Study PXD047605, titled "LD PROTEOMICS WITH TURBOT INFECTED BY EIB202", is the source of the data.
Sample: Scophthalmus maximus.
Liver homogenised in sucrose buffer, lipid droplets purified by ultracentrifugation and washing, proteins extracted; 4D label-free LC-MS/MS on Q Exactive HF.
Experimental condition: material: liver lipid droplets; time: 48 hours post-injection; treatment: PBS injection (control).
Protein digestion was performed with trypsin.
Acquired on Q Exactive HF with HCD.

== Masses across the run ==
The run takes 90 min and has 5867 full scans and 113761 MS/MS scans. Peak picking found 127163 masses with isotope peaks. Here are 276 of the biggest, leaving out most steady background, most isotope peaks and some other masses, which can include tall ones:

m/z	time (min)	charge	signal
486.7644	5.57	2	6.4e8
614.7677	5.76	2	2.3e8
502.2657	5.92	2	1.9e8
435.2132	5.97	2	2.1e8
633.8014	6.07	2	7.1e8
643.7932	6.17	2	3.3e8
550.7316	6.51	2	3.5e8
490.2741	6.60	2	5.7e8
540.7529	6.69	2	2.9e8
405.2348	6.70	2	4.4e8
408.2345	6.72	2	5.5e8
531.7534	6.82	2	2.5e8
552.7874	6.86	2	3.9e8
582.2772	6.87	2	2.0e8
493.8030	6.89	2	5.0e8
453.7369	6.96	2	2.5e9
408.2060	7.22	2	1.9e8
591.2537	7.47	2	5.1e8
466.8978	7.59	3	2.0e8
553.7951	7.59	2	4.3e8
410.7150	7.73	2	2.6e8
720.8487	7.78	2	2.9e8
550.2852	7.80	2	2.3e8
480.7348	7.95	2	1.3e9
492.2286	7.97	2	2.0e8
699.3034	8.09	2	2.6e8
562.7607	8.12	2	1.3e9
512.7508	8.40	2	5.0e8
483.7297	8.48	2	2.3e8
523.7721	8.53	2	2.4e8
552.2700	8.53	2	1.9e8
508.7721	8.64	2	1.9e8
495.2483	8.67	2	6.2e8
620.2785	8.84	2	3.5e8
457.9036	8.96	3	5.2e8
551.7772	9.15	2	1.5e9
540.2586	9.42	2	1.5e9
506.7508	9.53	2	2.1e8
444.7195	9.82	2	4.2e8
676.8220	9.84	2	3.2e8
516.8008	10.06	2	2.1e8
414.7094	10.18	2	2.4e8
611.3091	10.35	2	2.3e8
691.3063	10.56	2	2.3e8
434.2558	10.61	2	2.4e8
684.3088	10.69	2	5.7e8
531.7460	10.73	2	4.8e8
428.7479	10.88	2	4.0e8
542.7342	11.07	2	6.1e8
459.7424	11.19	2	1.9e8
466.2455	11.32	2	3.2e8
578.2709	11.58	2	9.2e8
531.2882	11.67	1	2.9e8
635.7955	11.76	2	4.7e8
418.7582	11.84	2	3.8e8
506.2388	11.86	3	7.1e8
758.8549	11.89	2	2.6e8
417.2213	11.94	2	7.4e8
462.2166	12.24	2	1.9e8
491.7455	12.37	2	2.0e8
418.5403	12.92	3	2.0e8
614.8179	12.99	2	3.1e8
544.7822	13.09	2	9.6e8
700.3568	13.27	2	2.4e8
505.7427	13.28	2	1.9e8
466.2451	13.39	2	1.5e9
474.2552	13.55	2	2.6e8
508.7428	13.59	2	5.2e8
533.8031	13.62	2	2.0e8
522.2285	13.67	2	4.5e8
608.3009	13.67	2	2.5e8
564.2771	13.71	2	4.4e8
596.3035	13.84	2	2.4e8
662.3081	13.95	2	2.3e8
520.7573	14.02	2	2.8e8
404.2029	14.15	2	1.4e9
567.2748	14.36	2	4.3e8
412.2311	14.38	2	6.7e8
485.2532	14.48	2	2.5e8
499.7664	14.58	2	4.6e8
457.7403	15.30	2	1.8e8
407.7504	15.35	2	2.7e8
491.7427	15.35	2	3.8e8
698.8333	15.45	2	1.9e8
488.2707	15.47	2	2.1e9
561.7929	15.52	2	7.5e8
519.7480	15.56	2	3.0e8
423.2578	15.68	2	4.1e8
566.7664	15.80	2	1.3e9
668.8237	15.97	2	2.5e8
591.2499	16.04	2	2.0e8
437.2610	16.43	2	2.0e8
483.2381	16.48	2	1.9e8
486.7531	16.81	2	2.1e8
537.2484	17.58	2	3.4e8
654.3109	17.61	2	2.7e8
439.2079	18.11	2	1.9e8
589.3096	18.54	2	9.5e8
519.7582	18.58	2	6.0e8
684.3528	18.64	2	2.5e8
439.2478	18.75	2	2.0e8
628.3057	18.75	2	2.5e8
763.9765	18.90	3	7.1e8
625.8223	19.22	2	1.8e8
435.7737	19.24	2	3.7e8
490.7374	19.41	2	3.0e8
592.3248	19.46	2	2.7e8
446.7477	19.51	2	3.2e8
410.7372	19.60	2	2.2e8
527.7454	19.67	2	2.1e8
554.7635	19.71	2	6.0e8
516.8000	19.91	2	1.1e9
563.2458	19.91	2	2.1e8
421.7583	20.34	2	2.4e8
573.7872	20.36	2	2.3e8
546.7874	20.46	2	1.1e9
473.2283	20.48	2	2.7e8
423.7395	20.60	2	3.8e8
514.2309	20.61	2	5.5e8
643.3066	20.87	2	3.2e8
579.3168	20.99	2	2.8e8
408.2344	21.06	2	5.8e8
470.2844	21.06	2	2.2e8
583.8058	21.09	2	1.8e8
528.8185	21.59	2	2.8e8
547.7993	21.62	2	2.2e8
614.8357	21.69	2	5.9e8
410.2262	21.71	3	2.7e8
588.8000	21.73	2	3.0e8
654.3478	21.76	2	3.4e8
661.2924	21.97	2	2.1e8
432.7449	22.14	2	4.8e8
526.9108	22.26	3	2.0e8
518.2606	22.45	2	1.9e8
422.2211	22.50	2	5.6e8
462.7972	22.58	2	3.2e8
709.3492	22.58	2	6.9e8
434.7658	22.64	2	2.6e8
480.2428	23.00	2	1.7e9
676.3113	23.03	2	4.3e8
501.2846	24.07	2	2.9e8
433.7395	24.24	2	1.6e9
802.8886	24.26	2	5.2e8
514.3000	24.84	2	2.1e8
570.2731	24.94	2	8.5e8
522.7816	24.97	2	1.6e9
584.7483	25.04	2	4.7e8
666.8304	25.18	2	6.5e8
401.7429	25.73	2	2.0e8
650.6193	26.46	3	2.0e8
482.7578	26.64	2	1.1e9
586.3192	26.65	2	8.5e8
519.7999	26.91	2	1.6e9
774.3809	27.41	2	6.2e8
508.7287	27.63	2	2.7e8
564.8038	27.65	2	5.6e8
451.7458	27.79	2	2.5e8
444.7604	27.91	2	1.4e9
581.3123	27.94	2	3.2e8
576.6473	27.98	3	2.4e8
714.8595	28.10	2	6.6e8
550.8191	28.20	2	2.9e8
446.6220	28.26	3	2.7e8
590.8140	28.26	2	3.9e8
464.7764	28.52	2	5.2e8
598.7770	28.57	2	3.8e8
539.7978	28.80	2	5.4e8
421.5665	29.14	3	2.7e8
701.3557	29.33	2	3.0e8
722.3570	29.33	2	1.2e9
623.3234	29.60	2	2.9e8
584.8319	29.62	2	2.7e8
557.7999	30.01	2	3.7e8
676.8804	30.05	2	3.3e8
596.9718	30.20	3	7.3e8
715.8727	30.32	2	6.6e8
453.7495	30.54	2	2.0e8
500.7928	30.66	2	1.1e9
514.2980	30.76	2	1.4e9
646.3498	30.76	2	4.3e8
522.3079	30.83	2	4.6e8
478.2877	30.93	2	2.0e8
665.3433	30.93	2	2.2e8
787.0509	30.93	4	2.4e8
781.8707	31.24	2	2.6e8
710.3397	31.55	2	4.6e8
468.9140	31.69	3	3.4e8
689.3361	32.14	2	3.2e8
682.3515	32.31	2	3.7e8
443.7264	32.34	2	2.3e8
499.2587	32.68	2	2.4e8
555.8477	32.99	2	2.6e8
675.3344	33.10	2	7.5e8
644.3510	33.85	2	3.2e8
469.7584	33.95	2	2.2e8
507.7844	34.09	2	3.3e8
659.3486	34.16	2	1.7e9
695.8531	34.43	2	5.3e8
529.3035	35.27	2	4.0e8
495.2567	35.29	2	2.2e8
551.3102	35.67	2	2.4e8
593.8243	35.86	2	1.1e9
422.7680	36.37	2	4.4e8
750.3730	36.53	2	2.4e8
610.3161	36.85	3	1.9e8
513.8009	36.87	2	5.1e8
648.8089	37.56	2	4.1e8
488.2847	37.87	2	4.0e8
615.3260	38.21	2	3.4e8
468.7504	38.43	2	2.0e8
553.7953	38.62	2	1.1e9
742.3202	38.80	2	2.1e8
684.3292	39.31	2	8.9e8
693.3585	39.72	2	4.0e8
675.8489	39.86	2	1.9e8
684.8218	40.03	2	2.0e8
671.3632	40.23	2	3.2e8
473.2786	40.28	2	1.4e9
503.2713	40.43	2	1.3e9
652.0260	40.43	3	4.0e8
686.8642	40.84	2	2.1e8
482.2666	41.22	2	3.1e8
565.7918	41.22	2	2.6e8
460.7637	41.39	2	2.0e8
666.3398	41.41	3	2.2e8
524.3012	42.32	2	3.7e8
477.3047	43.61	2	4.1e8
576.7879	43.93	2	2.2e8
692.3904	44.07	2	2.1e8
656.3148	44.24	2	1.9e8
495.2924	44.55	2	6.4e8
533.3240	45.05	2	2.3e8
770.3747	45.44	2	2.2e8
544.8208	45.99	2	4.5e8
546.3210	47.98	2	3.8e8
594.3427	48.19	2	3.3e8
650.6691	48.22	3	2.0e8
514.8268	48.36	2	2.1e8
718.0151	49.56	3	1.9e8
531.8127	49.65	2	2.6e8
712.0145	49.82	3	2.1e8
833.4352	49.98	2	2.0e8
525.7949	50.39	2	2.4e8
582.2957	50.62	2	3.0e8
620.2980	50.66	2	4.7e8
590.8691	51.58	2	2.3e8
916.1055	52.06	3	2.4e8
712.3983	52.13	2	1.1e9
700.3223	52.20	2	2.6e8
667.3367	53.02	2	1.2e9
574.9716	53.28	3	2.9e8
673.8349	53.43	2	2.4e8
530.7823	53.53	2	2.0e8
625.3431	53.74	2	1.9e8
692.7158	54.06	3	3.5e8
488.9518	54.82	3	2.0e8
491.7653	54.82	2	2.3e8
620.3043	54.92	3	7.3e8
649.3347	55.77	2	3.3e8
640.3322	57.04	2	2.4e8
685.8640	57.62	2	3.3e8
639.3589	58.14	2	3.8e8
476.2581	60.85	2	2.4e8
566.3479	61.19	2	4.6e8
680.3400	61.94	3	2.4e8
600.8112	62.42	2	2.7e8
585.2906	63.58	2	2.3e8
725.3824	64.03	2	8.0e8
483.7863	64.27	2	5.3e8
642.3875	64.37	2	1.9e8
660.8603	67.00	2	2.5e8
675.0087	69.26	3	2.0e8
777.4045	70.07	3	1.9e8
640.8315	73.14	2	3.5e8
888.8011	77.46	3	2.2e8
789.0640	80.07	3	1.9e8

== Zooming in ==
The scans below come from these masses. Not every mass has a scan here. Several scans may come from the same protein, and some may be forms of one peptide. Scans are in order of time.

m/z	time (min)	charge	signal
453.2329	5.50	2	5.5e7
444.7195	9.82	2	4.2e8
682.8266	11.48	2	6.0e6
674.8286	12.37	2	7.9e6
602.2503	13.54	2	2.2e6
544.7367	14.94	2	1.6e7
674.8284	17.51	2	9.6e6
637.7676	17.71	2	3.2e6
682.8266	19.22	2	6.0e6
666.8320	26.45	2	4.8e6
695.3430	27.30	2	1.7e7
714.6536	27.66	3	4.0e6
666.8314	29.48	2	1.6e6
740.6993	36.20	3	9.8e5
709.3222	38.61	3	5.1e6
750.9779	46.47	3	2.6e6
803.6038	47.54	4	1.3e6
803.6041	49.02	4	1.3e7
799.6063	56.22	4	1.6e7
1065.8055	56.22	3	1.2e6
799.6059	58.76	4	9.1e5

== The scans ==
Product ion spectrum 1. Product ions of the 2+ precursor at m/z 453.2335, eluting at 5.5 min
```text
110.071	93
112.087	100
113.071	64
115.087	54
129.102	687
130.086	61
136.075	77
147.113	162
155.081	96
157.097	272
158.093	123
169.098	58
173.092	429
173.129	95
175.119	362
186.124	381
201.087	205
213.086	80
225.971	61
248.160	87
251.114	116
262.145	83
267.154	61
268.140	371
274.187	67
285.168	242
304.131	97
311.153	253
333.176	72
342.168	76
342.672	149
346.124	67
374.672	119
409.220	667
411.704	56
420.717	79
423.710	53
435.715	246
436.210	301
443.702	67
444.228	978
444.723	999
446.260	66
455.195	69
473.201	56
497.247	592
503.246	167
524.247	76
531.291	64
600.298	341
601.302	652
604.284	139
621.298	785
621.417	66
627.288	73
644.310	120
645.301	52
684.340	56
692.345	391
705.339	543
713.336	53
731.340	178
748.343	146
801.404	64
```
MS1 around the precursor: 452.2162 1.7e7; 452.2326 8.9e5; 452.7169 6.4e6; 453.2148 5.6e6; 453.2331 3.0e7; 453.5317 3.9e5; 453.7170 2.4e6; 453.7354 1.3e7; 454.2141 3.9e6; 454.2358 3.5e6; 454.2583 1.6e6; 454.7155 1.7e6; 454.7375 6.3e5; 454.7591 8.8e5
Peptide call: QRPDFSR
Assignment confidence: very strong, 99%
Source protein: Flavin-containing monooxygenase (SMAX5B_017607, A0A2U9C3Z0)
Annotation:
  175.119 y1
  409.220 y3
  524.247 y4
  621.298 y5
  311.153 y5^2
  285.168 b2
  497.247 b4
  644.310 b5
  731.340 b6
  158.093 y1-NH3
  267.154 b2-H2O
  268.140 b2-NH3
  627.288 b5-NH3
  713.336 b6-H2O
  444.228 precursor-H2O^2
  444.723 precursor-NH3^2
  213.086 PD internal
  112.087 imm. R-NH3

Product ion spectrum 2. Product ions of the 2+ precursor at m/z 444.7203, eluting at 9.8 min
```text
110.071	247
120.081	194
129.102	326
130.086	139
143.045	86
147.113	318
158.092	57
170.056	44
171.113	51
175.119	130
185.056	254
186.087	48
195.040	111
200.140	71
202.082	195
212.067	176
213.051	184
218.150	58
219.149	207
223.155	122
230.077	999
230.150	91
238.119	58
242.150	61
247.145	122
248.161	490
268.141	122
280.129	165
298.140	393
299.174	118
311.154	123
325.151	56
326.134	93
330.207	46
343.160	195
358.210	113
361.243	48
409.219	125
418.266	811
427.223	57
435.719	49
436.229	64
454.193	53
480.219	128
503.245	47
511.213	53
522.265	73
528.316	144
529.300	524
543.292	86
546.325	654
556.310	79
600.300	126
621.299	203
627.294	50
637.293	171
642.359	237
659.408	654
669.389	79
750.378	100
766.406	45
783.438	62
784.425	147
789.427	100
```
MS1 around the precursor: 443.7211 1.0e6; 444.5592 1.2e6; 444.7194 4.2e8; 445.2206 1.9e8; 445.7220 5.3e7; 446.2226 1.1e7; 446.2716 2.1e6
Compared with scan 1, this peptide measures about 17.03 Da lighter. Recurring here: scan 1's y1, y3, y5 and y5^2. Moved by the same mass: scan 1's b2 to 268.141, b4 to 480.219, b5 to 627.294.
Peptide call: (pyro)-QRPDFSR
Assignment confidence: strong, 90%
Source protein: Flavin-containing monooxygenase (SMAX5B_017607, A0A2U9C3Z0)
Annotation:
  175.119 y1
  409.219 y3
  621.299 y5
  311.154 y5^2
  268.141 b2
  480.219 b4
  627.294 b5
  158.092 y1-NH3
  435.719 precursor-H2O^2
  120.081 imm. F

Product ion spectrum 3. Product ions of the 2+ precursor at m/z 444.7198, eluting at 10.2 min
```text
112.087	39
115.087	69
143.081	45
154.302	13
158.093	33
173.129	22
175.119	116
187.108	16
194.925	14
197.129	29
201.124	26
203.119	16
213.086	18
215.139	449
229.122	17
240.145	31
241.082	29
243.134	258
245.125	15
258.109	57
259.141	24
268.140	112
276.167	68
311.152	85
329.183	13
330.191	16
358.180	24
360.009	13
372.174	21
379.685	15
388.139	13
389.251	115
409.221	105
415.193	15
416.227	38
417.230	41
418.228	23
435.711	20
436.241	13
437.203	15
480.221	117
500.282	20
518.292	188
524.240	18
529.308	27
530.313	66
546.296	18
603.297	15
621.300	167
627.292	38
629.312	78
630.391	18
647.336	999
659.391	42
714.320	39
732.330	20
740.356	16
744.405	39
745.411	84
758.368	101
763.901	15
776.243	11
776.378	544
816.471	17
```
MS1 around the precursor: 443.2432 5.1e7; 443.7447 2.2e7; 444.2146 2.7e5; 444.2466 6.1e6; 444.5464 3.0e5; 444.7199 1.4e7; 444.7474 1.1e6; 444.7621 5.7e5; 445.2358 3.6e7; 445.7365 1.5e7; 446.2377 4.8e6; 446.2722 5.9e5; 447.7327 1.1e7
The same precursor as scan 2 and at about the same time. The peaks in common include scan 2's b2, b4, b5, y1, y3, y5 and y5^2.
Peptide call: (pyro)-QRPDFSR
Assignment confidence: very strong, 99%
Source protein: Flavin-containing monooxygenase (SMAX5B_017607, A0A2U9C3Z0)
Annotation:
  175.119 y1
  409.221 y3
  524.240 y4
  621.300 y5
  311.152 y5^2
  268.140 b2
  480.221 b4
  627.292 b5
  714.320 b6
  158.093 y1-NH3
  245.125 y2-NH3
  240.145 a2
  435.711 precursor-H2O^2
  112.087 imm. R-NH3

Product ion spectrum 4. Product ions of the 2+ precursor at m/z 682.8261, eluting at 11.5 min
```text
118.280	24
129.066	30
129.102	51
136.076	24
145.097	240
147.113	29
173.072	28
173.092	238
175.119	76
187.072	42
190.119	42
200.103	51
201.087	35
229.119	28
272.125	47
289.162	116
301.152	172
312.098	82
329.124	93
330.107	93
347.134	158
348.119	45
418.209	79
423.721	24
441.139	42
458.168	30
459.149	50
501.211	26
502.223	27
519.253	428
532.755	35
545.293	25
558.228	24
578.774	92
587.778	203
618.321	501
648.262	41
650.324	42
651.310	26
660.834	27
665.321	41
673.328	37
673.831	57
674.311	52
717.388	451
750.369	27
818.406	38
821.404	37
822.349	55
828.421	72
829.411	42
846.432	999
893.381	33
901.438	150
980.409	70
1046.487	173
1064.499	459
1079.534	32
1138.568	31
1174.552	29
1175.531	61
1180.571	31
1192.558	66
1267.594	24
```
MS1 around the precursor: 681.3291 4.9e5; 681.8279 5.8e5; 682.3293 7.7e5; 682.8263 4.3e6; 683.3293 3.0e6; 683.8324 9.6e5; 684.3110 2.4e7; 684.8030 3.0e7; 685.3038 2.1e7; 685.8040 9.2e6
Peptide call: TAQW(diox)EVVTENR
Assignment confidence: strong, 90%
Source protein: Flavin-containing monooxygenase (SMAX5B_017607, A0A2U9C3Z0)
Annotation:
  175.119 y1
  289.162 y2
  418.209 y3
  519.253 y4
  618.321 y5
  717.388 y6
  846.432 y7
  423.721 y7^2
  1064.499 y8
  532.755 y8^2
  1192.558 y9
  173.092 b2
  301.152 b3
  648.262 b5
  502.223 y4-NH3
  828.421 y7-H2O
  829.411 y7-NH3
  1046.487 y8-H2O
  1174.552 y9-H2O
  1175.531 y9-NH3
  587.778 y9-H2O^2
  501.211 b4-H2O
  145.097 a2
  674.311 precursor-NH3^2
  200.103 AQ internal
  229.119 EV internal
  330.107 W(diox)E-H2O internal
  347.134 QW(diox) internal
  348.119 W(diox)E internal

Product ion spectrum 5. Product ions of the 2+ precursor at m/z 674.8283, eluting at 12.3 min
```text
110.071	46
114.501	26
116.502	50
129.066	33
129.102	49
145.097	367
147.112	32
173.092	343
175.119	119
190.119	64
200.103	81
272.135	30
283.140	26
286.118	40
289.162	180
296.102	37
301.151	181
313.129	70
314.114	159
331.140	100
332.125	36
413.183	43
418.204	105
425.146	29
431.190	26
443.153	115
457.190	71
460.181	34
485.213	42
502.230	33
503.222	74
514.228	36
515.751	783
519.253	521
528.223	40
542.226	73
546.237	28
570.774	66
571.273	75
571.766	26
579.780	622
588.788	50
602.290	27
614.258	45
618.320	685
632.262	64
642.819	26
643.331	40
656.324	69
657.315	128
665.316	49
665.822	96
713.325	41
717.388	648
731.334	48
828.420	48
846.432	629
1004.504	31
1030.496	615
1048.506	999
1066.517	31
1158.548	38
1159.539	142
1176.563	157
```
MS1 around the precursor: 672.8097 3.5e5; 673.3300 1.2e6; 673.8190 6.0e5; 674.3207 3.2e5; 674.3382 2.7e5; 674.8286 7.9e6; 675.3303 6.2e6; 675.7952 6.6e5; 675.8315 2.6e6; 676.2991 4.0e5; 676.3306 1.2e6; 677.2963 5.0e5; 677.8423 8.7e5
Relative to scan 4, the neutral mass is about 16.00 Da lighter. Recurring here: scan 4's b3, y1, y2, y3, y4, y5, y6 and y7. Shifted by that mass: scan 4's b5 to 632.262, y8 to 1048.506, y9 to 1176.563.
Peptide call: TAQW(ox)EVVTENR
Assignment confidence: strong, 90%
Source protein: Flavin-containing monooxygenase (SMAX5B_017607, A0A2U9C3Z0)
Annotation:
  175.119 y1
  289.162 y2
  418.204 y3
  519.253 y4
  618.320 y5
  717.388 y6
  846.432 y7
  1048.506 y8
  1176.563 y9
  588.788 y9^2
  173.092 b2
  301.151 b3
  503.222 b4
  632.262 b5
  731.334 b6
  272.135 y2-NH3
  502.230 y4-NH3
  828.420 y7-H2O
  1030.496 y8-H2O
  515.751 y8-H2O^2
  1158.548 y9-H2O
  1159.539 y9-NH3
  579.780 y9-H2O^2
  283.140 b3-H2O
  485.213 b4-H2O
  614.258 b5-H2O
  713.325 b6-H2O
  145.097 a2
  665.822 precursor-H2O^2
  200.103 AQ internal
  314.114 W(ox)E-H2O internal
  331.140 QW(ox) internal
  332.125 W(ox)E internal
  413.183 W(ox)EV-H2O internal
  431.190 W(ox)EV internal
  460.181 QW(ox)E internal

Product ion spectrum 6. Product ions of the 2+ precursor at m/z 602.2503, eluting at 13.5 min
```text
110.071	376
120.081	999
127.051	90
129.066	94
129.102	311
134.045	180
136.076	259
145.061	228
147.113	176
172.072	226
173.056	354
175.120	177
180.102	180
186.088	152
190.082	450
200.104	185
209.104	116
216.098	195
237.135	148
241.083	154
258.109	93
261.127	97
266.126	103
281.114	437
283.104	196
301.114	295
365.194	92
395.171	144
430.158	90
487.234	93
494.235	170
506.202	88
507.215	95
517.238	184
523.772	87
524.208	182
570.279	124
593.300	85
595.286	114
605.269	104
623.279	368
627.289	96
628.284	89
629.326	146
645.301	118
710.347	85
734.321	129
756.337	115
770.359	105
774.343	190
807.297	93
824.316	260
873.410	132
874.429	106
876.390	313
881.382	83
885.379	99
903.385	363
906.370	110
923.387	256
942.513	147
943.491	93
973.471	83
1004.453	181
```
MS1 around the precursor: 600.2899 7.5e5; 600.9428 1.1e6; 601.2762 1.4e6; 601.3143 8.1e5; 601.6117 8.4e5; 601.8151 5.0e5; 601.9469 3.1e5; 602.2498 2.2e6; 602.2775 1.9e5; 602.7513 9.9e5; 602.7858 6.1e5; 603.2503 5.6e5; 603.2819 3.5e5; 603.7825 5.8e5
Peptide call: DGQEEQHVFD
Assignment confidence: very strong, 99%
Source protein: Flavin-containing monooxygenase (SMAX5B_017607, A0A2U9C3Z0)
Annotation:
  134.045 y1
  281.114 y2
  517.238 y4
  645.301 y5
  774.343 y6
  903.385 y7
  173.056 b2
  301.114 b3
  430.158 b4
  824.316 b7
  923.387 b8
  627.289 y5-H2O
  756.337 y6-H2O
  885.379 y7-H2O
  507.215 y8-H2O^2
  283.104 b3-H2O
  807.297 b7-NH3
  906.370 b8-NH3
  145.061 a2
  186.088 GQ internal
  237.135 HV internal
  258.109 QE internal
  266.126 QH internal
  365.194 QHV internal
  395.171 EQH internal
  494.235 EQHV internal
  524.208 EEQH internal
  110.071 imm. H
  120.081 imm. F

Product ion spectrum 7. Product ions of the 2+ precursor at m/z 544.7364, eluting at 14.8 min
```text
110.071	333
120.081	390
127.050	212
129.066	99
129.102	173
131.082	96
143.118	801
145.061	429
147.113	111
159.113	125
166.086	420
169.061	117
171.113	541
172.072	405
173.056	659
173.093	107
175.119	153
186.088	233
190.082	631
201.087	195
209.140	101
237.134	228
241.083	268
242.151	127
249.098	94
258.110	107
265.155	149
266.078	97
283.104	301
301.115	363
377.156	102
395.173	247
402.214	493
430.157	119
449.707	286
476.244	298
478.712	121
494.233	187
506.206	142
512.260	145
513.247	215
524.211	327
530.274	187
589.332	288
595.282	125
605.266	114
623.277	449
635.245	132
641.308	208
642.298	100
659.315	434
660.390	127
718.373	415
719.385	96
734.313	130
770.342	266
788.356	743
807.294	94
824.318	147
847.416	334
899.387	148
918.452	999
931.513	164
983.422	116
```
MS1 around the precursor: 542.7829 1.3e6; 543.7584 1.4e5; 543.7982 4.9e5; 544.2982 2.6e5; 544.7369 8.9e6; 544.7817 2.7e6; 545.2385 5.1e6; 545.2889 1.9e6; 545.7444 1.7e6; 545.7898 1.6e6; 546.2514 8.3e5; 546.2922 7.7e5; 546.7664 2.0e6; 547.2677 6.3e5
Relative to scan 6, the neutral mass is about 115.03 Da lighter. Recurring here: scan 6's b2, b3, b4 and b7. Moved by the same mass: scan 6's y2 to 166.086 (y1 here), y4 to 402.214 (y3 here), y5 to 530.274 (y4 here), y6 to 659.315 (y5 here), y7 to 788.356 (y6 here).
Peptide call: DGQEEQHVF
Assignment confidence: very strong, 99%
Source protein: Flavin-containing monooxygenase (SMAX5B_017607, A0A2U9C3Z0)
Annotation:
  166.086 y1
  265.155 y2
  402.214 y3
  530.274 y4
  659.315 y5
  788.356 y6
  173.056 b2
  301.115 b3
  430.157 b4
  824.318 b7
  512.260 y4-H2O
  513.247 y4-NH3
  641.308 y5-H2O
  770.342 y6-H2O
  899.387 y7-NH3
  449.707 y7-H2O^2
  478.712 y8-NH3^2
  283.104 b3-H2O
  807.294 b7-NH3
  145.061 a2
  494.233 EQHV internal
  524.211 EEQH internal
  110.071 imm. H
  120.081 imm. F

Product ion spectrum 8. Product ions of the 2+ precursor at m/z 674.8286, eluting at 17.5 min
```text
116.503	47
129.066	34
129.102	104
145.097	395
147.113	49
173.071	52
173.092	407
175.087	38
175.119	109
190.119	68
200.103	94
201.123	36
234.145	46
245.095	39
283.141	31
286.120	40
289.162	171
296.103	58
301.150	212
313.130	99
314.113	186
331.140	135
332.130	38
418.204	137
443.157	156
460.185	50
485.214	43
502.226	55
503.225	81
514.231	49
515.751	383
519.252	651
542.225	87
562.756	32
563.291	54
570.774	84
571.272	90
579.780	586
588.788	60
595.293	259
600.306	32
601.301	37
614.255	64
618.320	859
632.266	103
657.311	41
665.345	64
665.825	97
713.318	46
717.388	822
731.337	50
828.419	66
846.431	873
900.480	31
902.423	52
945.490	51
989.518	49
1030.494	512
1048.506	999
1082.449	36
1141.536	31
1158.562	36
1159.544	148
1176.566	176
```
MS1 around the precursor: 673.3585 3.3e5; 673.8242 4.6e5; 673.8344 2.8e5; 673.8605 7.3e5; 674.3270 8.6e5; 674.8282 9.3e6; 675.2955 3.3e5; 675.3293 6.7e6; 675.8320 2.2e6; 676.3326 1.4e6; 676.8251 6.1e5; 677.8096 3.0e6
The same precursor as scan 5, but 5 min later. Shared peaks include that scan's y3, y4, y5, y6, y7, y8, y9 and y9^2.
Peptide call: TAQW(ox)EVVTENR
Assignment confidence: strong, 90%
Source protein: Flavin-containing monooxygenase (SMAX5B_017607, A0A2U9C3Z0)
Annotation:
  175.119 y1
  289.162 y2
  418.204 y3
  519.252 y4
  618.320 y5
  717.388 y6
  846.431 y7
  1048.506 y8
  1176.566 y9
  588.788 y9^2
  173.092 b2
  301.150 b3
  503.225 b4
  632.266 b5
  731.337 b6
  502.226 y4-NH3
  600.306 y5-H2O
  828.419 y7-H2O
  1030.494 y8-H2O
  515.751 y8-H2O^2
  1158.562 y9-H2O
  1159.544 y9-NH3
  579.780 y9-H2O^2
  283.141 b3-H2O
  485.214 b4-H2O
  614.255 b5-H2O
  713.318 b6-H2O
  145.097 a2
  665.825 precursor-H2O^2
  200.103 AQ internal
  201.123 VT internal
  331.140 QW(ox) internal
  460.185 QW(ox)E internal

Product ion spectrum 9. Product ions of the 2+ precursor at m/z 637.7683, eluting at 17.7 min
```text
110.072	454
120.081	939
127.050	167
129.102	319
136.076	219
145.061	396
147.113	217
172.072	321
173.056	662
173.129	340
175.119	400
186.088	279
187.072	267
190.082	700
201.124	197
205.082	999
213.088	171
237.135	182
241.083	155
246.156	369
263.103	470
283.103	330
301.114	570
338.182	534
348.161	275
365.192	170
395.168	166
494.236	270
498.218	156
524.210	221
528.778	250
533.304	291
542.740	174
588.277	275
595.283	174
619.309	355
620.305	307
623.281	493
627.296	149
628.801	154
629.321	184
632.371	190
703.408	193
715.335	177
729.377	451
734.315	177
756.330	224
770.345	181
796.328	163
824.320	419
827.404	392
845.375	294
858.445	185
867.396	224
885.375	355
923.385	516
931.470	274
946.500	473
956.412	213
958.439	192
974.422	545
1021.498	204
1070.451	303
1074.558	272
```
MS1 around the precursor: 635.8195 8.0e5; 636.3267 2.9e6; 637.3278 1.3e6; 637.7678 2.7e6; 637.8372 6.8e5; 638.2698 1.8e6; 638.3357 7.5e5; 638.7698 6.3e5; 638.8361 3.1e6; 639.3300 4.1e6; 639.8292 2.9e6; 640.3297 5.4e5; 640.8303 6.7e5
Relative to scan 6, the neutral mass is about 71.04 Da heavier. Shared peaks include scan 6's b2, b3, b7 and b8. Shifted by that mass: that scan's y1 to 205.082 (y2 here), y4 to 588.277 (y5 here), y6 to 845.375 (y7 here), y7 to 974.422 (y8 here).
Peptide call: DGQEEQHVFDA
Assignment confidence: very strong, 99%
Source protein: Flavin-containing monooxygenase (SMAX5B_017607, A0A2U9C3Z0)
Annotation:
  205.082 y2
  588.277 y5
  845.375 y7
  974.422 y8
  173.056 b2
  301.114 b3
  824.320 b7
  923.385 b8
  1070.451 b9
  187.072 y2-H2O
  956.412 y8-H2O
  542.740 y9-H2O^2
  283.103 b3-H2O
  145.061 a2
  365.192 QHV internal
  395.168 EQH internal
  494.236 EQHV internal
  524.210 EEQH internal
  110.072 imm. H
  120.081 imm. F

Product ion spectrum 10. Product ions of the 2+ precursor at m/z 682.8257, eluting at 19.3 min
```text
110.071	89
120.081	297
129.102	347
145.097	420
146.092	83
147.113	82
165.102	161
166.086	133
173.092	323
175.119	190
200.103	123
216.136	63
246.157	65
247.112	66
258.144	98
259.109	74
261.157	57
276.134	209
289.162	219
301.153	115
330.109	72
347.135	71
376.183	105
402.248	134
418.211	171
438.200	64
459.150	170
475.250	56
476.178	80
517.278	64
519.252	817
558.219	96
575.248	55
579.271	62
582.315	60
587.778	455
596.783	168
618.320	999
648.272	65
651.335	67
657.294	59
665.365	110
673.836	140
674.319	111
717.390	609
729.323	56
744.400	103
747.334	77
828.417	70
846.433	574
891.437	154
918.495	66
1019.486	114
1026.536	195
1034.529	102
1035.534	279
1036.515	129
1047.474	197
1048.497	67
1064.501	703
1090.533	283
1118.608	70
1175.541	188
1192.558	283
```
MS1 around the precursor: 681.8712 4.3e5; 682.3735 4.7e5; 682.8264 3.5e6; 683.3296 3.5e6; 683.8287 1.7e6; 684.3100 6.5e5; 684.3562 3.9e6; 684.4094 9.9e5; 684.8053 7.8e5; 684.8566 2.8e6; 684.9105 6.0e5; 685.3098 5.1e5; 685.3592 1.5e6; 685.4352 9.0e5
The same precursor as scan 4, but 8 min later. Shared peaks include scan 4's y1, y2, y4, y5, y6, y7, y8 and y9.
Peptide call: TAQW(diox)EVVTENR
Assignment confidence: strong, 90%
Source protein: Flavin-containing monooxygenase (SMAX5B_017607, A0A2U9C3Z0)
Annotation:
  175.119 y1
  289.162 y2
  519.252 y4
  618.320 y5
  717.390 y6
  846.433 y7
  1064.501 y8
  1192.558 y9
  596.783 y9^2
  173.092 b2
  301.153 b3
  747.334 b6
  828.417 y7-H2O
  1047.474 y8-NH3
  1175.541 y9-NH3
  587.778 y9-H2O^2
  729.323 b6-H2O
  145.097 a2
  674.319 precursor-NH3^2
  200.103 AQ internal
  347.135 QW(diox) internal
  476.178 QW(diox)E internal
  575.248 QW(diox)EV internal

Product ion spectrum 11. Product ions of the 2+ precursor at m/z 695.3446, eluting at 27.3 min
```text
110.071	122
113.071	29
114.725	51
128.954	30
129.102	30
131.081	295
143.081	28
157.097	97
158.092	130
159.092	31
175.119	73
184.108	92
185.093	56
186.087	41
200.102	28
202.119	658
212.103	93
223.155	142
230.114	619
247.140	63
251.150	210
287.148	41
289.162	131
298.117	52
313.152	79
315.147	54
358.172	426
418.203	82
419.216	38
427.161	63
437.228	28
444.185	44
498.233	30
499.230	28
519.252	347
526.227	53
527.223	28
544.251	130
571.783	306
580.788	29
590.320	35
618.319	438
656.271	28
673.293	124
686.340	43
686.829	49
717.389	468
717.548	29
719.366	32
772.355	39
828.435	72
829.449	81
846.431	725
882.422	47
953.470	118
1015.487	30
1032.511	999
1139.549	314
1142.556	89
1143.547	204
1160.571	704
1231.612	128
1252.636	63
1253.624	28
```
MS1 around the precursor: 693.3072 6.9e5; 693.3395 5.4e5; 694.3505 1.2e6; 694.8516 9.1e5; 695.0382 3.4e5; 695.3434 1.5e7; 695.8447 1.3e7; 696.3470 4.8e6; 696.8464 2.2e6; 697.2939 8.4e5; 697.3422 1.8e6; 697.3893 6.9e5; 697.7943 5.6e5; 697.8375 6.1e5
Against scan 4, the neutral mass is about 25.04 Da heavier. Shared peaks include that scan's y1, y2, y3, y4, y5, y6 and y7. Moved by the same mass: scan 4's b5 to 673.293.
Peptide call: (cam)-TAQWEVVTENR
Assignment confidence: moderate, 80%
Source protein: Flavin-containing monooxygenase (SMAX5B_017607, A0A2U9C3Z0), if the peptide is right
Annotation:
  175.119 y1
  289.162 y2
  418.203 y3
  519.252 y4
  618.319 y5
  717.389 y6
  846.431 y7
  1032.511 y8
  1160.571 y9
  580.788 y9^2
  1231.612 y10
  230.114 b2
  358.172 b3
  544.251 b4
  673.293 b5
  772.355 b6
  158.092 y1-NH3
  1015.487 y8-NH3
  1142.556 y9-H2O
  1143.547 y9-NH3
  571.783 y9-H2O^2
  212.103 b2-H2O
  527.223 b4-NH3
  656.271 b5-NH3
  131.081 a1
  202.119 a2
  686.340 precursor-H2O^2
  686.829 precursor-NH3^2
  200.102 AQ internal
  287.148 QW-CO internal
  315.147 QW internal
  444.185 QWE internal
  159.092 imm. W

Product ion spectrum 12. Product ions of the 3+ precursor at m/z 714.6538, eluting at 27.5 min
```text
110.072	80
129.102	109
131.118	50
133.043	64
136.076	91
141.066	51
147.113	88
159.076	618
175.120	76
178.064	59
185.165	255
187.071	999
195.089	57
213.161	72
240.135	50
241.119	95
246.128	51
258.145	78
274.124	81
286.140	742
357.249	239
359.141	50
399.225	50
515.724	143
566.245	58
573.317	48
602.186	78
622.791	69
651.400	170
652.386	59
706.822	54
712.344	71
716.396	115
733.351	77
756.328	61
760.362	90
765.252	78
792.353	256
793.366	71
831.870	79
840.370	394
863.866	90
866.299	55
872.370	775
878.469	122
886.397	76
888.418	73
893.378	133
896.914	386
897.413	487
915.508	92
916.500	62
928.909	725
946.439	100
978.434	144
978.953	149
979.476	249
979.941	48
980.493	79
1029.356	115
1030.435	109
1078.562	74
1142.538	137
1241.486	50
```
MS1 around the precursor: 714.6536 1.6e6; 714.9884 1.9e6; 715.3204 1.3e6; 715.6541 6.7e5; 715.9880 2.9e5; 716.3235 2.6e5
Peptide call: DAVIC(cam)C(cam)SGHYTYPNM(ox)PLK
Assignment confidence: strong, 95%
Source protein: Flavin-containing monooxygenase (SMAX5B_017607, A0A2U9C3Z0)
Annotation:
  147.113 y1
  357.249 y3
  712.344 y12^2
  792.353 y13^2
  872.370 y14^2
  928.909 y15^2
  978.434 y16^2
  187.071 b2
  286.140 b3
  399.225 b4
  129.102 y1-H2O
  1078.562 y9-CH4SO
  840.370 y14-CH4SO^2
  863.866 y14-NH3^2
  896.914 y15-CH4SO^2
  946.439 y16-CH4SO^2
  159.076 a2
  258.145 a3
  185.165 VI-CO internal
  195.089 GH internal
  213.161 VI internal
  246.128 IC(cam)-CO internal
  274.124 IC(cam) internal
  359.141 PNM(ox) internal
  110.072 imm. H
  133.043 imm. C(cam)
  136.076 imm. Y
  897.413 y15-CH4SO^2 isotope

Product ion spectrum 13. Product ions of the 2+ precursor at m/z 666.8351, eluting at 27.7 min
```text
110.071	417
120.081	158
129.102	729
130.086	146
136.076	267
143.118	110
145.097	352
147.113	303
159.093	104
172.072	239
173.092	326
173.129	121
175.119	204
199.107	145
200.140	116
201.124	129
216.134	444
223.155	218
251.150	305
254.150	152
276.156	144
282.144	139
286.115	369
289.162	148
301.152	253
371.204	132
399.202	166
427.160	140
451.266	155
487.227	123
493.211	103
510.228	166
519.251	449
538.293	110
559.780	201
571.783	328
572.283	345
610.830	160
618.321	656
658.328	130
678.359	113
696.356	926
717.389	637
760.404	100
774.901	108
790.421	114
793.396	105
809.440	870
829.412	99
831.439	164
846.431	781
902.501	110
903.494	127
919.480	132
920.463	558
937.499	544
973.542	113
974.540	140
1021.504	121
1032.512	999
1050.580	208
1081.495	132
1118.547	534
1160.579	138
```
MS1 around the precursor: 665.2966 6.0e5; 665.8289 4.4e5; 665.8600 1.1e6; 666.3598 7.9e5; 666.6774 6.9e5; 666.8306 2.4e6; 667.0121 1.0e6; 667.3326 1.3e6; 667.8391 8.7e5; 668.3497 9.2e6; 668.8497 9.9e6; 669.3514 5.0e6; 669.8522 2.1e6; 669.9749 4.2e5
Compared with scan 5, this peptide measures about 15.99 Da lighter. Recurring here: that scan's b2, b3, y1, y2, y4, y5, y6 and y7. Shifted by that mass: scan 5's b4 to 487.227, y8 to 1032.512, y9 to 1160.579.
Peptide call: TAQWEVVTENR
Assignment confidence: strong, 90%
Source protein: Flavin-containing monooxygenase (SMAX5B_017607, A0A2U9C3Z0)
Annotation:
  175.119 y1
  289.162 y2
  519.251 y4
  618.321 y5
  717.389 y6
  846.431 y7
  1032.512 y8
  1160.579 y9
  173.092 b2
  301.152 b3
  487.227 b4
  829.412 y7-NH3
  571.783 y9-H2O^2
  145.097 a2
  159.093 imm. W
  572.283 y9-H2O^2 isotope

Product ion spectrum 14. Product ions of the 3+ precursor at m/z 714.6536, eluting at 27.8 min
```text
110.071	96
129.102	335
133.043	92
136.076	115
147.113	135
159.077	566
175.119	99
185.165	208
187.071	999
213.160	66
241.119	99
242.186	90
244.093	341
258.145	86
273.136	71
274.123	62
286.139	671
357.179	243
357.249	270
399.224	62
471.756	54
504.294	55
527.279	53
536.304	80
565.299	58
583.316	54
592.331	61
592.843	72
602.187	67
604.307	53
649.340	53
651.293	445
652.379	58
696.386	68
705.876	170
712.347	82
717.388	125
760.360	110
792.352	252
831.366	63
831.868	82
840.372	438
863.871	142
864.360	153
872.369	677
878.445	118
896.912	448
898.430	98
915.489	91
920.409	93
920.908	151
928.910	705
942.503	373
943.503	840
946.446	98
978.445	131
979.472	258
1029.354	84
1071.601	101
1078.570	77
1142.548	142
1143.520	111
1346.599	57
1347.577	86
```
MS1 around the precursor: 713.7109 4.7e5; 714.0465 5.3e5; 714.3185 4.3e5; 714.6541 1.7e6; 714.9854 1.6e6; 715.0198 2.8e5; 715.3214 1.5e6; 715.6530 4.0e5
Same precursor as scan 12 and at about the same time. The peaks in common include that scan's b3, b4, y1, y3, y13^2, y14^2, y15^2 and y16^2.
Peptide call: DAVIC(cam)C(cam)SGHYTYPNM(ox)PLK
Assignment confidence: very strong, 98%
Source protein: Flavin-containing monooxygenase (SMAX5B_017607, A0A2U9C3Z0)
Annotation:
  147.113 y1
  357.249 y3
  878.445 y7
  1142.548 y9
  792.352 y13^2
  872.369 y14^2
  928.910 y15^2
  978.445 y16^2
  187.071 b2
  286.139 b3
  399.224 b4
  129.102 y1-H2O
  242.186 y2-H2O
  915.489 y8-CH4SO
  840.372 y14-CH4SO^2
  896.912 y15-CH4SO^2
  946.446 y16-CH4SO^2
  159.077 a2
  258.145 a3
  185.165 VI-CO internal
  213.160 VI internal
  274.123 IC(cam) internal
  110.071 imm. H
  133.043 imm. C(cam)
  136.076 imm. Y

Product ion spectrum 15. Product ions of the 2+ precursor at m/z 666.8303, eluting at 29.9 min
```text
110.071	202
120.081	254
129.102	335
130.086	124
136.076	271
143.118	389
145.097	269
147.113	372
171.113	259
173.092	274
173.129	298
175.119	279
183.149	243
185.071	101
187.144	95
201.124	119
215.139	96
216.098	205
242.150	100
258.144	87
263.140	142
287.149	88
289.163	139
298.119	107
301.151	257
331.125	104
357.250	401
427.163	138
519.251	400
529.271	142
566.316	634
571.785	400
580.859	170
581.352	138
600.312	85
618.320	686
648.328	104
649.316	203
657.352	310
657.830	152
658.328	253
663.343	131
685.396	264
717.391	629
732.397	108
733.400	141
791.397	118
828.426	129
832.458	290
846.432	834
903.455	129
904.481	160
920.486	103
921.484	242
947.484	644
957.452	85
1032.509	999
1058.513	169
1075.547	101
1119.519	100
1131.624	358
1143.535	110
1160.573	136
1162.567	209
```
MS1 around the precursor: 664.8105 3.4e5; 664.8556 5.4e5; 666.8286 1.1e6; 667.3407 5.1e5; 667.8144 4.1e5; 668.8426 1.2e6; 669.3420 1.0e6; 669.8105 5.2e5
The same precursor as scan 13, but 2 min later. Recurring here: that scan's y1, y2, y4, y5, y6, y7, y8 and y9.
Peptide call: TAQWEVVTENR
Assignment confidence: very strong, 99%
Source protein: Flavin-containing monooxygenase (SMAX5B_017607, A0A2U9C3Z0)
Annotation:
  175.119 y1
  289.163 y2
  519.251 y4
  618.320 y5
  717.391 y6
  846.432 y7
  1032.509 y8
  1160.573 y9
  173.092 b2
  301.151 b3
  600.312 y5-H2O
  828.426 y7-H2O
  1143.535 y9-NH3
  571.785 y9-H2O^2
  145.097 a2
  657.830 precursor-H2O^2
Looks chimeric with: GLSQDFAEQPIK, 2+, precursor 666.84. Ions: y1 147.113, b2 171.113, b3 258.144, y3 357.250, y7 832.458, y8 947.484, y9 1075.547, y10 1162.567

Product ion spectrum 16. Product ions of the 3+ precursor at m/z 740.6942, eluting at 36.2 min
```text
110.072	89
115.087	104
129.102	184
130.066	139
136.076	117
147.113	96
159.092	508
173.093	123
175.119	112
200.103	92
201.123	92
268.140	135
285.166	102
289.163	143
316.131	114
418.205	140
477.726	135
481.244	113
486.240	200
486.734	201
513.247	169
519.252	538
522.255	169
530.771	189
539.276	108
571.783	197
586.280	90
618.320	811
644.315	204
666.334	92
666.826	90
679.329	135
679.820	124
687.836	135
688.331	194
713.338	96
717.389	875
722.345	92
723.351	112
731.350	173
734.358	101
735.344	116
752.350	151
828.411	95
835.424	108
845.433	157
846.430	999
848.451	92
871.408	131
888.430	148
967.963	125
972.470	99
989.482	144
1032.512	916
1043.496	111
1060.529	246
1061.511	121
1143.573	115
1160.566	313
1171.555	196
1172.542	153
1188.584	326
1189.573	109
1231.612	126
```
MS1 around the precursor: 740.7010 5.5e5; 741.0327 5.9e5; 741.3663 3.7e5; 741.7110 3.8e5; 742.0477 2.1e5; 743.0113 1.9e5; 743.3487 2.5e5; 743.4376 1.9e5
Against scan 13, this peptide measures about 887.41 Da heavier. Shared peaks include that scan's y1, y2, y4, y5, y6, y7, y8 and y9.
Peptide call: QRPDFSR(cit)TAQWEVVTENR
Assignment confidence: strong, 90%
Source protein: Flavin-containing monooxygenase (SMAX5B_017607, A0A2U9C3Z0)
Annotation:
  175.119 y1
  289.163 y2
  418.205 y3
  519.252 y4
  618.320 y5
  717.389 y6
  846.430 y7
  1032.512 y8
  1160.566 y9
  1231.612 y10
  666.826 y11^2
  285.166 b2
  644.315 b5
  731.350 b6
  888.430 b7
  989.482 b8
  1060.529 b9
  530.771 b9^2
  1188.584 b10
  687.836 b11^2
  752.350 b12^2
  828.411 y7-H2O
  571.783 y9-H2O^2
  268.140 b2-NH3
  713.338 b6-H2O
  871.408 b7-NH3
  486.240 b8-H2O^2
  486.734 b8-NH3^2
  1043.496 b9-NH3
  522.255 b9-NH3^2
  1171.555 b10-NH3
  586.280 b10-NH3^2
  173.093 TA internal
  200.103 AQ internal
  201.123 VT internal
  316.131 WE internal
  159.092 imm. W

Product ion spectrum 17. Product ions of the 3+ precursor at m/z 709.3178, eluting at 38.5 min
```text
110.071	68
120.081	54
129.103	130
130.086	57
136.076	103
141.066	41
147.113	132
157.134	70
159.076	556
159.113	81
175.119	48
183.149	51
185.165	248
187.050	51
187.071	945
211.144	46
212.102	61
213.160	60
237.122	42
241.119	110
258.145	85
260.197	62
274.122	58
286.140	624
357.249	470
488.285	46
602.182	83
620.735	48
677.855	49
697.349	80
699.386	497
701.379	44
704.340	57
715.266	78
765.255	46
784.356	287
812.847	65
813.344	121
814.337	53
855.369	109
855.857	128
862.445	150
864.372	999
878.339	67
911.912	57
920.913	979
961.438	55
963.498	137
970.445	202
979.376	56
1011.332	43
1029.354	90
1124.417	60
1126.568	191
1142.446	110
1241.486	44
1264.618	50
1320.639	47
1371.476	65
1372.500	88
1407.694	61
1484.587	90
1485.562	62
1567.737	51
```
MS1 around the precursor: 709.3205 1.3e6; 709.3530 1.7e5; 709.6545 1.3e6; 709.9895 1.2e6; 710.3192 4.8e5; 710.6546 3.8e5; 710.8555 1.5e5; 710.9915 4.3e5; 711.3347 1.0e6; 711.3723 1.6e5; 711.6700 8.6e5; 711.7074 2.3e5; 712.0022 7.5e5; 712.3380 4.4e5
Compared with scan 14, the neutral mass is about 16.01 Da lighter. Shared peaks include scan 14's b2, b3, y1 and y3. Moved by the same mass, divided by the ion's charge: that scan's y7 to 862.445, y13^2 to 784.356, y14^2 to 864.372, y15^2 to 920.913, y16^2 to 970.445.
Peptide call: DAVIC(cam)C(cam)SGHYTYPNMPLK
Assignment confidence: very strong, 99%
Source protein: Flavin-containing monooxygenase (SMAX5B_017607, A0A2U9C3Z0)
Annotation:
  147.113 y1
  260.197 y2
  357.249 y3
  488.285 y4
  699.386 y6
  862.445 y7
  963.498 y8
  1126.568 y9
  1320.639 y11
  704.340 y12^2
  784.356 y13^2
  864.372 y14^2
  920.913 y15^2
  970.445 y16^2
  187.071 b2
  286.140 b3
  129.103 y1-H2O
  130.086 y1-NH3
  855.369 y14-H2O^2
  855.857 y14-NH3^2
  911.912 y15-H2O^2
  961.438 y16-H2O^2
  159.076 a2
  258.145 a3
  183.149 PL-CO internal
  185.165 VI-CO internal
  211.144 PL internal
  212.102 PN internal
  213.160 VI internal
  274.122 IC(cam) internal
  110.071 imm. H
  136.076 imm. Y

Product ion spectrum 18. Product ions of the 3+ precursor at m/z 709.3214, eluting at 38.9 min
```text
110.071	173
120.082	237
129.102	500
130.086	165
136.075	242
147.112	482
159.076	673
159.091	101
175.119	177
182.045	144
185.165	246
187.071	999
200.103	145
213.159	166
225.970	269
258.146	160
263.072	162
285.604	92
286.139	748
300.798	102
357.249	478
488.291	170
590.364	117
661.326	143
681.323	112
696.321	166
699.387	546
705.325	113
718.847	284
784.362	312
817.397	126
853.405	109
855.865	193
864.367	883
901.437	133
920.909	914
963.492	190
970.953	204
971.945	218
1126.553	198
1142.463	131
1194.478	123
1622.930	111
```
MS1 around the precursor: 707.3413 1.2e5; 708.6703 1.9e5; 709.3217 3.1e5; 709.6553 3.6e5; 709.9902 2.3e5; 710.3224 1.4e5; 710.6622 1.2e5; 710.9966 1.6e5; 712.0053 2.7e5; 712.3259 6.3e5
The same precursor as scan 17 and at about the same time. Shared peaks include scan 17's y3, y4, y6, y8, y9, y13^2, y14^2 and y15^2.
Peptide call: DAVIC(cam)C(cam)SGHYTYPNMPLK
Assignment confidence: very strong, 99%
Source protein: Flavin-containing monooxygenase (SMAX5B_017607, A0A2U9C3Z0)
Annotation:
  147.112 y1
  357.249 y3
  488.291 y4
  699.387 y6
  963.492 y8
  1126.553 y9
  784.362 y13^2
  864.367 y14^2
  920.909 y15^2
  187.071 b2
  286.139 b3
  129.102 y1-H2O
  130.086 y1-NH3
  855.865 y14-NH3^2
  159.076 a2
  258.146 a3
  185.165 VI-CO internal
  213.159 VI internal
  110.071 imm. H
  136.075 imm. Y

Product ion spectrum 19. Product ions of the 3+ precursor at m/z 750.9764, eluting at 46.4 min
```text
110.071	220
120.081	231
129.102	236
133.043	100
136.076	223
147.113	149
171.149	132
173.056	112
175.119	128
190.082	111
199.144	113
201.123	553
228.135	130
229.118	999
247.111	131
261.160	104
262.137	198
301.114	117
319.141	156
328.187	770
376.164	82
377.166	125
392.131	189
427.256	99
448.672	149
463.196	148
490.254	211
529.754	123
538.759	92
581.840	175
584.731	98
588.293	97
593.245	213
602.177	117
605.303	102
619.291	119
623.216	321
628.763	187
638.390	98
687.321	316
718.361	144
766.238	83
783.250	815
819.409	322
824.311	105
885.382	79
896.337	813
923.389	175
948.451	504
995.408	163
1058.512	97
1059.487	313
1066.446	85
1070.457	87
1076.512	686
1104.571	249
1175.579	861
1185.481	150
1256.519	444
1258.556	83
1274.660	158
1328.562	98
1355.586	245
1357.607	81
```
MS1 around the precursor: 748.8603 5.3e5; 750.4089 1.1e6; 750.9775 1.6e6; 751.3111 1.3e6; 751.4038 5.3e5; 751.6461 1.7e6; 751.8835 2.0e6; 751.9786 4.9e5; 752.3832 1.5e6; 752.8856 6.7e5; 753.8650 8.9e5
Relative to scan 9, the neutral mass is about 976.39 Da heavier. Shared peaks include scan 9's b2, b3, b7, b8 and b9.
Peptide call: DGQEEQHVFDAVIC(cam)C(cam)SGHY
Assignment confidence: very strong, 99%
Source protein: Flavin-containing monooxygenase (SMAX5B_017607, A0A2U9C3Z0)
Annotation:
  319.141 y2
  376.164 y3
  463.196 y4
  623.216 y5
  783.250 y6
  392.131 y6^2
  896.337 y7
  448.672 y7^2
  995.408 y8
  1066.446 y9
  1328.562 y11
  173.056 b2
  301.114 b3
  824.311 b7
  923.389 b8
  1070.457 b9
  1185.481 b10
  593.245 b10^2
  1256.519 b11
  628.763 b11^2
  1355.586 b12
  584.731 b10-NH3^2
  110.071 imm. H
  120.081 imm. F
  133.043 imm. C(cam)
  136.076 imm. Y

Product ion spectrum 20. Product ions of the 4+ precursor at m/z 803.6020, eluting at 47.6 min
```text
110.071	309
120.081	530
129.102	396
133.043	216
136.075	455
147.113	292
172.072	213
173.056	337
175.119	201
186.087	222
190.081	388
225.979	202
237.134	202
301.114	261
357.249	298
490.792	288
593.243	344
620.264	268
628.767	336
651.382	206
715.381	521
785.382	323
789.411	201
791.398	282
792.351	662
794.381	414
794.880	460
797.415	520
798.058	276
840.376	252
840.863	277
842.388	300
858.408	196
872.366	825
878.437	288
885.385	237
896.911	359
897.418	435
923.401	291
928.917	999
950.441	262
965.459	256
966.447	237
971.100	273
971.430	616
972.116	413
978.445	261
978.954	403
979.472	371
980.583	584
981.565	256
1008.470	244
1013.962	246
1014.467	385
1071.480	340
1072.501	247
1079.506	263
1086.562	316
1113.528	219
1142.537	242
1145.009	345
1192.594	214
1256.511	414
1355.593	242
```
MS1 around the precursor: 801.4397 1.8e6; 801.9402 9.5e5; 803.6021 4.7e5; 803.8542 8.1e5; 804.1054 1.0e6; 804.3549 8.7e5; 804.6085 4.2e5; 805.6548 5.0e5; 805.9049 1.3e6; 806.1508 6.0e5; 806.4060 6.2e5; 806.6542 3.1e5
Against scan 12, the neutral mass is about 1069.44 Da heavier. Shared peaks include that scan's y1, y3, y13^2, y14^2, y15^2 and y16^2. Shifted by that mass: scan 12's b2 to 1256.511 (b11 here), b3 to 1355.593 (b12 here).
Peptide call: DGQEEQHVFDAVIC(cam)C(cam)SGHYTYPNM(ox)PLK
Assignment confidence: very strong, 99%
Source protein: Flavin-containing monooxygenase (SMAX5B_017607, A0A2U9C3Z0)
Annotation:
  147.113 y1
  357.249 y3
  715.381 y6
  878.437 y7
  792.351 y13^2
  872.366 y14^2
  928.917 y15^2
  978.445 y16^2
  1013.962 y17^2
  1071.480 y18^2
  1145.009 y19^2
  842.388 y21^3
  971.100 y24^3
  173.056 b2
  301.114 b3
  593.243 b10^2
  1256.511 b11
  628.767 b11^2
  1355.593 b12
  129.102 y1-H2O
  651.382 y6-CH4SO
  896.911 y15-CH4SO^2
  186.087 GQ internal
  237.134 HV internal
  110.071 imm. H
  120.081 imm. F
  133.043 imm. C(cam)
  136.075 imm. Y
  897.418 y15-CH4SO^2 isotope
  971.430 y24^3 isotope
  978.954 y16^2 isotope
  1014.467 y17^2 isotope

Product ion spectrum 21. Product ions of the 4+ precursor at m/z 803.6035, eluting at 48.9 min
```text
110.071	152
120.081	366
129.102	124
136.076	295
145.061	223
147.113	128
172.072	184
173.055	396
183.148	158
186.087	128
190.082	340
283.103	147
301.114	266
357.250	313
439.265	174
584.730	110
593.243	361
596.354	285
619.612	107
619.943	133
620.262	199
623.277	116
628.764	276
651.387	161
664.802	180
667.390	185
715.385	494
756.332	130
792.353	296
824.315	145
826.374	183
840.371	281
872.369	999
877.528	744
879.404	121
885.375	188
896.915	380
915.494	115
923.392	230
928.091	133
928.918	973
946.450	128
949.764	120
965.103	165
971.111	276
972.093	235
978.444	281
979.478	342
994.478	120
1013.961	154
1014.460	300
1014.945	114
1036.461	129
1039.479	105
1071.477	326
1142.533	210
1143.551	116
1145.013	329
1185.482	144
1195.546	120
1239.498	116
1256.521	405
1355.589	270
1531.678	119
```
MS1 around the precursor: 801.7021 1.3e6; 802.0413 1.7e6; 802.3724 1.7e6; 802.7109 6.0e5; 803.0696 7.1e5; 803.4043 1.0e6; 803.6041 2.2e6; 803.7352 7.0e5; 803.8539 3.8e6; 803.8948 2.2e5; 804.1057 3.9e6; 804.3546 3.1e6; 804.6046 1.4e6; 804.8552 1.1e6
Same precursor as scan 20. Shared peaks include that scan's y13^2, y14^2, y15^2, y16^2, y17^2, y18^2, y19^2 and y24^3.
Peptide call: DGQEEQHVFDAVIC(cam)C(cam)SGHYTYPNM(ox)PLK
Assignment confidence: very strong, 99%
Source protein: Flavin-containing monooxygenase (SMAX5B_017607, A0A2U9C3Z0)
Annotation:
  147.113 y1
  357.250 y3
  715.385 y6
  792.353 y13^2
  872.369 y14^2
  928.918 y15^2
  619.612 y15^3
  978.444 y16^2
  1013.961 y17^2
  1071.477 y18^2
  1145.013 y19^2
  928.091 y23^3
  971.111 y24^3
  173.055 b2
  301.114 b3
  824.315 b7
  923.392 b8
  1185.482 b10
  593.243 b10^2
  1256.521 b11
  628.764 b11^2
  1355.589 b12
  129.102 y1-H2O
  651.387 y6-CH4SO
  915.494 y8-CH4SO
  840.371 y14-CH4SO^2
  896.915 y15-CH4SO^2
  946.450 y16-CH4SO^2
  1039.479 y18-CH4SO^2
  283.103 b3-H2O
  584.730 b10-NH3^2
  1239.498 b11-NH3
  145.061 a2
  186.087 GQ internal
  110.071 imm. H
  120.081 imm. F
  136.076 imm. Y
  619.943 y15^3 isotope
  1014.460 y17^2 isotope

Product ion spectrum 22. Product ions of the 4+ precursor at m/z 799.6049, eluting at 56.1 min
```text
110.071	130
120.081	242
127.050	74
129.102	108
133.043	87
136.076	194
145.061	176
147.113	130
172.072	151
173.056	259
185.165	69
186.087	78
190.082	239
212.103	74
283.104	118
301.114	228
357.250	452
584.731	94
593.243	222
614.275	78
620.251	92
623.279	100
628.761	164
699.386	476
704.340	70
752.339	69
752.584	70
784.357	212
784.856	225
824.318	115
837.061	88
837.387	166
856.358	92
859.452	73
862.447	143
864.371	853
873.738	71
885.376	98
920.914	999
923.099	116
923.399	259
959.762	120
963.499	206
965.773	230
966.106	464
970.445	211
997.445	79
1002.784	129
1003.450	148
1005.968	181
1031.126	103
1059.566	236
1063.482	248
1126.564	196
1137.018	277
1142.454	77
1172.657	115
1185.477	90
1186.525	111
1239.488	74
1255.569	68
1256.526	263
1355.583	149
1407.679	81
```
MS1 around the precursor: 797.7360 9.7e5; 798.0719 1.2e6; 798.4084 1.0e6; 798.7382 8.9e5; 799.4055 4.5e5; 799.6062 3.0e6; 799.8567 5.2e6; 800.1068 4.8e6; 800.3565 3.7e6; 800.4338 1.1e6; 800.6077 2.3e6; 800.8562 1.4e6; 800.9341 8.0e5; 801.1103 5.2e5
Relative to scan 20, the neutral mass is about 15.99 Da lighter. The peaks in common include that scan's b2, b3, b10^2, b11, b11^2, b12, y1 and y3. Moved by the same mass, divided by the ion's charge: that scan's y6 to 699.386, y7 to 862.447, y13^2 to 784.357, y14^2 to 864.371, y15^2 to 920.914.
Peptide call: DGQEEQHVFDAVIC(cam)C(cam)SGHYTYPNMPLK
Assignment confidence: very strong, 99%
Source protein: Flavin-containing monooxygenase (SMAX5B_017607, A0A2U9C3Z0)
Annotation:
  147.113 y1
  357.250 y3
  699.386 y6
  862.447 y7
  963.499 y8
  1126.564 y9
  1407.679 y12
  704.340 y12^2
  784.357 y13^2
  864.371 y14^2
  920.914 y15^2
  614.275 y15^3
  970.445 y16^2
  1005.968 y17^2
  1063.482 y18^2
  1137.018 y19^2
  837.061 y21^3
  965.773 y24^3
  173.056 b2
  301.114 b3
  824.318 b7
  923.399 b8
  1185.477 b10
  593.243 b10^2
  1256.526 b11
  628.761 b11^2
  1355.583 b12
  129.102 y1-H2O
  997.445 y17-NH3^2
  283.104 b3-H2O
  584.731 b10-NH3^2
  1239.488 b11-NH3
  620.251 b11-NH3^2
  145.061 a2
  186.087 GQ internal
  212.103 PN internal
  110.071 imm. H
  120.081 imm. F
  133.043 imm. C(cam)
  136.076 imm. Y
  784.856 y13^2 isotope
  966.106 y24^3 isotope

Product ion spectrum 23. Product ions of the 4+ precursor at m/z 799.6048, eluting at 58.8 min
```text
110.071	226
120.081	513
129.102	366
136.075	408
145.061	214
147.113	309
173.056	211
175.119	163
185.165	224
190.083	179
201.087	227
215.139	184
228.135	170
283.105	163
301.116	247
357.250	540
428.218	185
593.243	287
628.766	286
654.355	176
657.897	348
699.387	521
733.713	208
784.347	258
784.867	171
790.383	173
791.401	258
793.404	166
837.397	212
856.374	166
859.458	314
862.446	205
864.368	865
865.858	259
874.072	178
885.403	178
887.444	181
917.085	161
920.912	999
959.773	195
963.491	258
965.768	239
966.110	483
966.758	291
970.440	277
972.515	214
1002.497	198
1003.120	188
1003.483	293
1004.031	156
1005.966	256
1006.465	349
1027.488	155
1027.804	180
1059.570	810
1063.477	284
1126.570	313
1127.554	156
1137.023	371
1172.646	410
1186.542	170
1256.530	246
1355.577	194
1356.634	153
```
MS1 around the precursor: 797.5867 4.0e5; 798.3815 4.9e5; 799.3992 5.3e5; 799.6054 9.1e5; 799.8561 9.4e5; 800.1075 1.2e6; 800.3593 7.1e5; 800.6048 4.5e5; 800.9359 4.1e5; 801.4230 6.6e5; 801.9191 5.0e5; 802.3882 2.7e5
The same precursor as scan 22, but 3 min later. Recurring here: scan 22's y13^2, y14^2, y15^2, y16^2, y17^2, y18^2, y19^2 and y24^3.
Peptide call: DGQEEQHVFDAVIC(cam)C(cam)SGHYTYPNMPLK
Assignment confidence: very strong, 99%
Source protein: Flavin-containing monooxygenase (SMAX5B_017607, A0A2U9C3Z0)
Annotation:
  147.113 y1
  357.250 y3
  699.387 y6
  862.446 y7
  963.491 y8
  1126.570 y9
  784.347 y13^2
  864.368 y14^2
  920.912 y15^2
  970.440 y16^2
  1005.966 y17^2
  1063.477 y18^2
  1137.023 y19^2
  1186.542 y20^2
  965.768 y24^3
  173.056 b2
  301.116 b3
  593.243 b10^2
  1256.530 b11
  628.766 b11^2
  1355.577 b12
  129.102 y1-H2O
  283.105 b3-H2O
  145.061 a2
  110.071 imm. H
  120.081 imm. F
  136.075 imm. Y
  966.110 y24^3 isotope
  1006.465 y17^2 isotope
Looks chimeric with: AEVQISIDANEAIVK, 2+, precursor 800.44. Ions: b2 201.087, b4 428.218, y8 859.458, y10 1059.570, y11 1172.646

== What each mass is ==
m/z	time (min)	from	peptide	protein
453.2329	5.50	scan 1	QRPDFSR	Flavin-containing monooxygenase (A0A2U9C3Z0)
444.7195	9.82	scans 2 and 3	(pyro)-QRPDFSR	Flavin-containing monooxygenase (A0A2U9C3Z0)
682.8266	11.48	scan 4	TAQW(diox)EVVTENR	Flavin-containing monooxygenase (A0A2U9C3Z0)
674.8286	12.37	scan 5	TAQW(ox)EVVTENR	Flavin-containing monooxygenase (A0A2U9C3Z0)
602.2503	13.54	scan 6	DGQEEQHVFD	Flavin-containing monooxygenase (A0A2U9C3Z0)
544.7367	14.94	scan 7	DGQEEQHVF	Flavin-containing monooxygenase (A0A2U9C3Z0)
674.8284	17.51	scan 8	TAQW(ox)EVVTENR	Flavin-containing monooxygenase (A0A2U9C3Z0)
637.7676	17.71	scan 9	DGQEEQHVFDA	Flavin-containing monooxygenase (A0A2U9C3Z0)
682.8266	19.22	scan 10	TAQW(diox)EVVTENR	Flavin-containing monooxygenase (A0A2U9C3Z0)
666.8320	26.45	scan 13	TAQWEVVTENR	Flavin-containing monooxygenase (A0A2U9C3Z0)
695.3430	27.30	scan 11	(cam)-TAQWEVVTENR (uncertain)	Flavin-containing monooxygenase (A0A2U9C3Z0), if the peptide is right
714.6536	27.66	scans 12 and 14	DAVIC(cam)C(cam)SGHYTYPNM(ox)PLK	Flavin-containing monooxygenase (A0A2U9C3Z0)
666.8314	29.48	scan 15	TAQWEVVTENR	Flavin-containing monooxygenase (A0A2U9C3Z0)
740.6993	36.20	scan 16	QRPDFSR(cit)TAQWEVVTENR	Flavin-containing monooxygenase (A0A2U9C3Z0)
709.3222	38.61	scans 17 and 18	DAVIC(cam)C(cam)SGHYTYPNMPLK	Flavin-containing monooxygenase (A0A2U9C3Z0)
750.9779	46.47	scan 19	DGQEEQHVFDAVIC(cam)C(cam)SGHY	Flavin-containing monooxygenase (A0A2U9C3Z0)
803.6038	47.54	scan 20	DGQEEQHVFDAVIC(cam)C(cam)SGHYTYPNM(ox)PLK	Flavin-containing monooxygenase (A0A2U9C3Z0)
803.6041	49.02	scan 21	DGQEEQHVFDAVIC(cam)C(cam)SGHYTYPNM(ox)PLK	Flavin-containing monooxygenase (A0A2U9C3Z0)
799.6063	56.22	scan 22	DGQEEQHVFDAVIC(cam)C(cam)SGHYTYPNMPLK	Flavin-containing monooxygenase (A0A2U9C3Z0)
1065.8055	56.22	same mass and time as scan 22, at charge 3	DGQEEQHVFDAVIC(cam)C(cam)SGHYTYPNMPLK	Flavin-containing monooxygenase (A0A2U9C3Z0)
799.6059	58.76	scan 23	DGQEEQHVFDAVIC(cam)C(cam)SGHYTYPNMPLK	Flavin-containing monooxygenase (A0A2U9C3Z0)

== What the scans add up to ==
- Scans 1, 2, 3, 4, 5, 6, 7, 8, 9, 10, 12, 13, 14, 15, 16, 17, 18, 19, 20, 21, 22 and 23: 9 peptides of Flavin-containing monooxygenase (SMAX5B_017607, A0A2U9C3Z0). These scans cover residues 402-446 of its 840 residues. Scan 11 may belong here too.